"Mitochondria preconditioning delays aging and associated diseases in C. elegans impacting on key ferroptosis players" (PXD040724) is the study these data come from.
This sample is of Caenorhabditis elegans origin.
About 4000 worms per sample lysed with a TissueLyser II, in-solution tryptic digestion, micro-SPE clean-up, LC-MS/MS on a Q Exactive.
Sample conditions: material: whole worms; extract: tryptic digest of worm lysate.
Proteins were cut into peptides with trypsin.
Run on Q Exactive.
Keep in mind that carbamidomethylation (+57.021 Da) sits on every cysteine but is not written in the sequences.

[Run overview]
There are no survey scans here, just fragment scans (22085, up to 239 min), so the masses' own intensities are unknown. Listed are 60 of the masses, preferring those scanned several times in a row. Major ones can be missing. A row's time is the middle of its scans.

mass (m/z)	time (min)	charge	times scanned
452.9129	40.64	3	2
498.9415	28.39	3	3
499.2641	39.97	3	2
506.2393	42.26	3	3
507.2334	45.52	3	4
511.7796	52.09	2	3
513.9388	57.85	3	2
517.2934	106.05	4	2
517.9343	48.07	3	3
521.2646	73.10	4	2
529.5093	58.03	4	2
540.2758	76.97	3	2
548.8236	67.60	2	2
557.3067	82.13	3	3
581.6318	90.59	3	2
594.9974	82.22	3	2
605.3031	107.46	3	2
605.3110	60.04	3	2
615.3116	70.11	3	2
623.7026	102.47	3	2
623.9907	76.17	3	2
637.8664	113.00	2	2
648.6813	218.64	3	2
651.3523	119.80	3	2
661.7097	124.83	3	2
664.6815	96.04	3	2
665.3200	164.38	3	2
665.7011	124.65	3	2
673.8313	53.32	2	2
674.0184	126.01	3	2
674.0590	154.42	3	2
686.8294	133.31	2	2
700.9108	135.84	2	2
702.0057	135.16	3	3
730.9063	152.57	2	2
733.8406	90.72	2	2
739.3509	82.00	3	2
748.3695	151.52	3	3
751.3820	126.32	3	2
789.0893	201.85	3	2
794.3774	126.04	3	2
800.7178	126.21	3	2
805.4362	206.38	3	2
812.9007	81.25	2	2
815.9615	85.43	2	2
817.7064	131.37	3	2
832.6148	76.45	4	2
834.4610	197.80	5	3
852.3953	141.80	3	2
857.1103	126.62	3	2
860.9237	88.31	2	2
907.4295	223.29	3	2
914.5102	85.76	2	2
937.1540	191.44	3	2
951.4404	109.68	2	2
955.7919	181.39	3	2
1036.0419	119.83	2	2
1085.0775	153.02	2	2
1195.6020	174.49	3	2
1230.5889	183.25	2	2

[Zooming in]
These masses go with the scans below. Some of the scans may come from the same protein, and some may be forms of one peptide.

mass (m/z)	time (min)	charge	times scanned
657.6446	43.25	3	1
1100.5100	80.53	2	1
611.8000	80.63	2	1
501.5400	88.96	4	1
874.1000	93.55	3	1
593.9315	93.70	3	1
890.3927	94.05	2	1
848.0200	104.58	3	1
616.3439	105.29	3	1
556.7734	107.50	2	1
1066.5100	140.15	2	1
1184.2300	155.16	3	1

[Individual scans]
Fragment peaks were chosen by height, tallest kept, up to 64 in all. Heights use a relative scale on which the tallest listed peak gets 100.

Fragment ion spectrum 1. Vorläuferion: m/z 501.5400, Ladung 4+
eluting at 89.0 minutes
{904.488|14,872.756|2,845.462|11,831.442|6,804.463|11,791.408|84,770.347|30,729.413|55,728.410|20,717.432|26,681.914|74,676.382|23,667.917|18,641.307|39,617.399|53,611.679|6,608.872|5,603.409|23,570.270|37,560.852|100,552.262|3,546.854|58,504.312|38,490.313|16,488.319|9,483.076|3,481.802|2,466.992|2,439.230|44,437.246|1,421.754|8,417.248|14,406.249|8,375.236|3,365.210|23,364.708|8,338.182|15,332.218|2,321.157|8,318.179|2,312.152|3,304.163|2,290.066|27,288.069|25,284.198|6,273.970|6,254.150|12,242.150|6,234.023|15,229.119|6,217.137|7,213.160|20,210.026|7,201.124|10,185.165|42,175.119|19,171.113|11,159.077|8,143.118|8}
What each peak is: 175.119 is y1 +R, 338.182 is y2 +Y, 439.230 is y3 +T, 570.270 is y4 +M, 641.307 is y5 +A, 321.157 is y5++, 770.347 is y6 +E, 406.249 is b7++, 504.312 is b9++ +PV, 560.852 is b10++ +L, 617.399 is b11++ +I, 681.914 is b12++ +E, 717.432 is b13++ +A, 552.262 is y4-H2O, 312.152 is y5-H2O++, 143.118 is int. VA-CO, 171.113 is int. VA, 284.198 is int. VAL
Call: RVALTNRPVLIEAMTYR
Posterior probability: 0.90
Further peaks fit a co-eluting peptide: VLDGMLTVR (2+, m/z 502.28): 213.160 is b2, 375.236 is y3, 488.319 is y4, 676.382 is y6, 791.408 is y7, 904.488 is y8

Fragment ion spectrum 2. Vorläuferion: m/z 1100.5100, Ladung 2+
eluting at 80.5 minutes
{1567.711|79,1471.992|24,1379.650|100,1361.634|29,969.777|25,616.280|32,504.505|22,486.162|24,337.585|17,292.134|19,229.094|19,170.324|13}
What each peak is: 1379.650 is y14, 1567.711 is y16 +ST, 229.094 is b2 +NN, 1361.634 is y14-H2O, 616.280 is b6-NH3
Call: NNGYAISTPTSEQYGGDGIAGK
Posterior probability: 0.60

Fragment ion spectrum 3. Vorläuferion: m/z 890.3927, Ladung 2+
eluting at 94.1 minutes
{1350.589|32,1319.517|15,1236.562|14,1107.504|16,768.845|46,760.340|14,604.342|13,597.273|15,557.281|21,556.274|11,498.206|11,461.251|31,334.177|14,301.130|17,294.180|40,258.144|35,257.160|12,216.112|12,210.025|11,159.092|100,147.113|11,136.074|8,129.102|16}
What each peak is: 147.113 is y1 +K, 461.251 is y3 +WQ, 1107.504 is y8, 1236.562 is y9 +E, 1350.589 is y10 +N, 768.845 is y11++ +W, 1319.517 is b10, 129.102 is y1-H2O, 257.160 is y2-H2O, 258.144 is y2-NH3, 760.340 is y11-NH3++, 216.112 is a2, 301.130 is int. WN, 159.092 is imm. W
Call: GWWNEEKEMEWQK
Posterior probability: 0.99

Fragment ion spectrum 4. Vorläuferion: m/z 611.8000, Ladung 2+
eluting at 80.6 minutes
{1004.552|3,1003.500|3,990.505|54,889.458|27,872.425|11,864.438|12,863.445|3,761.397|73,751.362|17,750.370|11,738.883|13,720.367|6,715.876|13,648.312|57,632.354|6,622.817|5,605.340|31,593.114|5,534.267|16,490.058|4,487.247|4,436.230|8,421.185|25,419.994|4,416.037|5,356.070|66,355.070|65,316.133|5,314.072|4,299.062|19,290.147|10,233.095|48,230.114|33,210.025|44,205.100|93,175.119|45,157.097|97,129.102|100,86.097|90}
What each peak is: 175.119 is y1 +R, 290.147 is y2 +D, 421.185 is y3 +M, 534.267 is y4 +I, 648.312 is y5 +N, 761.397 is y6 +L, 889.458 is y7 +Q, 990.505 is y8 +T, 233.095 is b2 +TM, 872.425 is y7-NH3, 436.230 is y7-H2O++, 487.247 is y8-NH3++, 316.133 is b3-H2O, 205.100 is a2, 230.114 is int. TQ, 86.097 is imm. L/I
Call: TMTQLNIMDR
Posterior probability: 0.99

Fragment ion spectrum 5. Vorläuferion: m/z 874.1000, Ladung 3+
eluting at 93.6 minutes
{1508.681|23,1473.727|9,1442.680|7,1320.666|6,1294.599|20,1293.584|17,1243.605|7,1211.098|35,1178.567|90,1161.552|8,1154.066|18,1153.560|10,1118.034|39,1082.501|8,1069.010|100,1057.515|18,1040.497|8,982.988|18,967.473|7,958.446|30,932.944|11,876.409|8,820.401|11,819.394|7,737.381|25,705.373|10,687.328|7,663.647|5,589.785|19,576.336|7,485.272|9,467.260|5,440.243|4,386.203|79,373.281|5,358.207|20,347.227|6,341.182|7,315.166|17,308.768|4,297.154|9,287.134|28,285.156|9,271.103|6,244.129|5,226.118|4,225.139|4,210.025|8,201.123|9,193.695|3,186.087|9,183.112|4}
What each peak is: 347.227 is y3 +SLK, 576.336 is y5 +QT, 705.373 is y6 +E, 820.401 is y7 +D, 967.473 is y8 +F, 1178.567 is y10 +PN, 589.785 is y10++, 1293.584 is y11 +D, 1508.681 is y13 +SQ, 876.409 is y15++ +DK, 932.944 is y16++ +I, 1118.034 is y20++, 1153.560 is y21++ +A, 201.123 is b2 +VT, 315.166 is b3 +N, 386.203 is b4 +A, 485.272 is b5 +V, 958.446 is b18++, 1161.552 is y10-NH3, 183.112 is b2-H2O, 297.154 is b3-H2O, 467.260 is b5-H2O, 358.207 is a4, 186.087 is int. NA, 244.129 is int. DK, 285.156 is int. NAV, 287.134 is int. TNA, 1154.066 is y21++ 13C, 1294.599 is y11 13C
Call: VTNAVGDVIDKSQDPNFDEQTSLK
Posterior probability: 0.99

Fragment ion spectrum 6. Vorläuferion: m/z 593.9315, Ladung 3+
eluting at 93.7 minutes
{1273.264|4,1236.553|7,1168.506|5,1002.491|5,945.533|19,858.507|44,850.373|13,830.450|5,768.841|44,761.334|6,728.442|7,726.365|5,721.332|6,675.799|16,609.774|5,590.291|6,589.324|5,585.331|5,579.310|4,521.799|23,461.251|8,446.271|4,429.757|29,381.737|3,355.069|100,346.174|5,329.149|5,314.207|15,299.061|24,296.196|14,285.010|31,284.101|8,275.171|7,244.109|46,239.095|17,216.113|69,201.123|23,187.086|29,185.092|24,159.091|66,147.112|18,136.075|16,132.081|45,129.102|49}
The same neutral mass as scan 3, at another charge and at about the same time. Shared peaks include scan 3's y1, y3, y9 and y11++.
What each peak is: 147.112 is y1 +K, 275.171 is y2 +Q, 461.251 is y3 +W, 590.291 is y4 +E, 721.332 is y5 +M, 850.373 is y6 +E, 1236.553 is y9 +EEK, 675.799 is y10++ +N, 768.841 is y11++ +W, 244.109 is b2 +GW, 129.102 is y1-H2O, 609.774 is y9-H2O++, 216.113 is a2, 159.091 is imm. W
Call: GWWNEEKEMEWQK
Posterior probability: 0.99

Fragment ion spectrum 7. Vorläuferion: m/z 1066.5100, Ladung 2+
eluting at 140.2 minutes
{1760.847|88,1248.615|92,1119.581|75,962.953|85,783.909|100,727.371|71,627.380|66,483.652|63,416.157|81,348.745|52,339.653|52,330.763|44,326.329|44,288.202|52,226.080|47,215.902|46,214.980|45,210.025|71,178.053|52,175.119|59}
What each peak is: 175.119 is y1 +R, 288.202 is y2 +L, 627.380 is y5 +ELP, 1119.581 is y9, 1248.615 is y10 +E, 1760.847 is y14, 416.157 is int. YHD
Call: AHYHDLFEDVYDELPLR
Posterior probability: 0.90

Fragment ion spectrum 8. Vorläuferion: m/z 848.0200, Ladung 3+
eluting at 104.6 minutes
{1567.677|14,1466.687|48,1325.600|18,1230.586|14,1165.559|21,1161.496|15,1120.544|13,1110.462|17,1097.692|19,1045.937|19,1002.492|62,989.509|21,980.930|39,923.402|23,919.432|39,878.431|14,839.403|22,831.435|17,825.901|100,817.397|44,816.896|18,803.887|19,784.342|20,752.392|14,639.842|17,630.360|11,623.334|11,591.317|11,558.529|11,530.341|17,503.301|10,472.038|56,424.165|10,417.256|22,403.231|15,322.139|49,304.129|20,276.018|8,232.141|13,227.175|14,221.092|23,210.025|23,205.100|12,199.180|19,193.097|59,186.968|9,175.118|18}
What each peak is: 175.118 is y1 +R, 232.141 is y2 +G, 417.256 is y4 +GK, 530.341 is y5 +L, 831.435 is y8 +ADD, 1002.492 is y10 +GN, 1165.559 is y11 +Y, 1325.600 is y12 +C, 1567.677 is y14 +NQ, 784.342 is y14++, 923.402 is y16++ +FM, 980.930 is y17++ +N(deam), 1161.496 is y20++ +TME, 221.092 is b2 +GY, 322.139 is b3 +T, 304.129 is b3-H2O, 193.097 is a2
Call: GYTMEN(deam)FMNQCYGNADDLGKGR
Posterior probability: 0.55
Also possible: GYTMENFMNQCYGNADDLGKGR as its M+1 isotope (confidence 0.35)
A deamidated peptide is hard to tell from a heavier isotope of the unmodified one.

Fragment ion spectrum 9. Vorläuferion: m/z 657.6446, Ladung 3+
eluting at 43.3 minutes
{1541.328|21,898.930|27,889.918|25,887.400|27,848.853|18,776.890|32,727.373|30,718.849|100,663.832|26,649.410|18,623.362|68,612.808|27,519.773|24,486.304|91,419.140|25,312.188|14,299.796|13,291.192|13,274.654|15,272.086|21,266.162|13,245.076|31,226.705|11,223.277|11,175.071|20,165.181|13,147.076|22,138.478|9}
What each peak is: 486.304 is y4, 623.362 is y5 +H, 312.188 is y5++, 519.773 is y9++, 612.808 is y10++ +W, 727.373 is y12++ +QT, 776.890 is y13++ +V, 898.930 is y15++ +DE, 175.071 is b2 +SS, 419.140 is b4 +DE, 718.849 is y12-NH3++, 272.086 is b3-H2O, 147.076 is a2, 245.076 is int. DE
Call: SSDEVQTWGDKDHPITR
Posterior probability: 0.90

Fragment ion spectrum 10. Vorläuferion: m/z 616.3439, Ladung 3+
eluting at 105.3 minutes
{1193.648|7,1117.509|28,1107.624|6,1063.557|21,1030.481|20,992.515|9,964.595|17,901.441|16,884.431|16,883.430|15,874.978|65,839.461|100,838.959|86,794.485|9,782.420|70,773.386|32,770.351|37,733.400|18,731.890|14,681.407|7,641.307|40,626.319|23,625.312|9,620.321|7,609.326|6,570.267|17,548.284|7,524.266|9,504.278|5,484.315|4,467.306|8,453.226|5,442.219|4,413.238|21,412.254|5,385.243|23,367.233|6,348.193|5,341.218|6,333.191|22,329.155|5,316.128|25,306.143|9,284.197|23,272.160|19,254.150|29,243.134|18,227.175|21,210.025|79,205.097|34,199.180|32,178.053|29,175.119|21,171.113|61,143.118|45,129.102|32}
Against scan 1, this peptide measures about 156.12 Da lighter. The peaks in common include scan 1's y1, y4, y5 and y6.
What each peak is: 175.119 is y1 +R, 570.267 is y4 +MTY, 641.307 is y5 +A, 770.351 is y6 +E, 883.430 is y7 +I, 442.219 is y7++, 731.890 is y12++, 782.420 is y13++ +T, 838.959 is y14++ +L, 171.113 is b2 +VA, 284.197 is b3 +L, 385.243 is b4 +T, 964.595 is b9, 367.233 is b4-H2O, 143.118 is a2, 839.461 is y14++ 13C, 884.431 is y7 13C
Call: VALTNRPVLIEAMTYR
Posterior probability: 0.99

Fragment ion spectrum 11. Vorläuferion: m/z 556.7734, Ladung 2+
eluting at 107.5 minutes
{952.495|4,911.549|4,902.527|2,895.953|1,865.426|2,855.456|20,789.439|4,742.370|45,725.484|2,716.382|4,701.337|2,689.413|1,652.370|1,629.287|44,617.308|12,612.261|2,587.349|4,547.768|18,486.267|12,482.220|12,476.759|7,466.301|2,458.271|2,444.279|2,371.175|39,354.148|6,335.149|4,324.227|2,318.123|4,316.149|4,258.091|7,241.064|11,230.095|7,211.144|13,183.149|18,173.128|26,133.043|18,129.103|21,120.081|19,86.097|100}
What each peak is: 335.149 is y2 +CR, 482.220 is y3 +F, 629.287 is y4 +F, 742.370 is y5 +I, 855.456 is y6 +I, 476.759 is y7++ +P, 258.091 is b2 +CP, 371.175 is b3 +I, 318.123 is y2-NH3, 612.261 is y4-NH3, 133.043 is a1, 230.095 is a2, 547.768 is prec-H2O++, 183.149 is int. PI-CO, 211.144 is int. PI, 324.227 is int. PII, 86.097 is imm. L/I, 120.081 is imm. F
Call: CPIIFFCR
Posterior probability: 0.99

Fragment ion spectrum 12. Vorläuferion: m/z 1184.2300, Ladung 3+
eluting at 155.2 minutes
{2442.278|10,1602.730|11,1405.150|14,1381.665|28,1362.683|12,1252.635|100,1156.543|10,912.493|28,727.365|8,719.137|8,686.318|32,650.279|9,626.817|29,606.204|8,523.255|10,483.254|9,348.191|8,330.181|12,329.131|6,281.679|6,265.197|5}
What each peak is: 523.255 is y4, 686.318 is y5 +Y, 912.493 is y7 +LI, 1252.635 is y10 +PQD, 626.817 is y10++, 1381.665 is y11 +E, 348.191 is b3 +ISF, 330.181 is b3-H2O
Call: ISFYMTSFGEEGNHVGSAAALEPQDLIYGQYR
Posterior probability: 0.60

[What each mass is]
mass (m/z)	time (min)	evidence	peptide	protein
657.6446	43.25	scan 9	SSDEVQTWGDKDHPITR	bckd-1A
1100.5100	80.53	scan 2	NNGYAISTPTSEQYGGDGIAGK (uncertain)	bckd-1A, if the peptide is right
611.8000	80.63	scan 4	TMTQLNIMDR	bckd-1A
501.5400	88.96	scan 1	RVALTNRPVLIEAMTYR	bckd-1A
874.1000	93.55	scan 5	VTNAVGDVIDKSQDPNFDEQTSLK	bckd-1A
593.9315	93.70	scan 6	GWWNEEKEMEWQK	bckd-1A
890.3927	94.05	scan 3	GWWNEEKEMEWQK	bckd-1A
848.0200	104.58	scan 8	GYTMEN(deam)FMNQCYGNADDLGKGR (uncertain)	bckd-1A
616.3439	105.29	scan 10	VALTNRPVLIEAMTYR	bckd-1A
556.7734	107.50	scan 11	CPIIFFCR	bckd-1A
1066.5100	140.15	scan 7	AHYHDLFEDVYDELPLR	bckd-1A
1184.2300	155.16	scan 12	ISFYMTSFGEEGNHVGSAAALEPQDLIYGQYR (uncertain)	bckd-1A, if the peptide is right

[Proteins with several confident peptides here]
- Scans 1, 3, 4, 5, 6, 7, 8, 9, 10 and 11: 9 peptides of 2-oxoisovalerate dehydrogenase subunit alpha, mitochondrial (bckd-1A, O45924). These scans cover residues 64-87, 91-100, 151-172, 242-249, 299-315, 330-346, 355-367 and 386-402 of its 431 residues. Scans 2 and 12 may belong here too.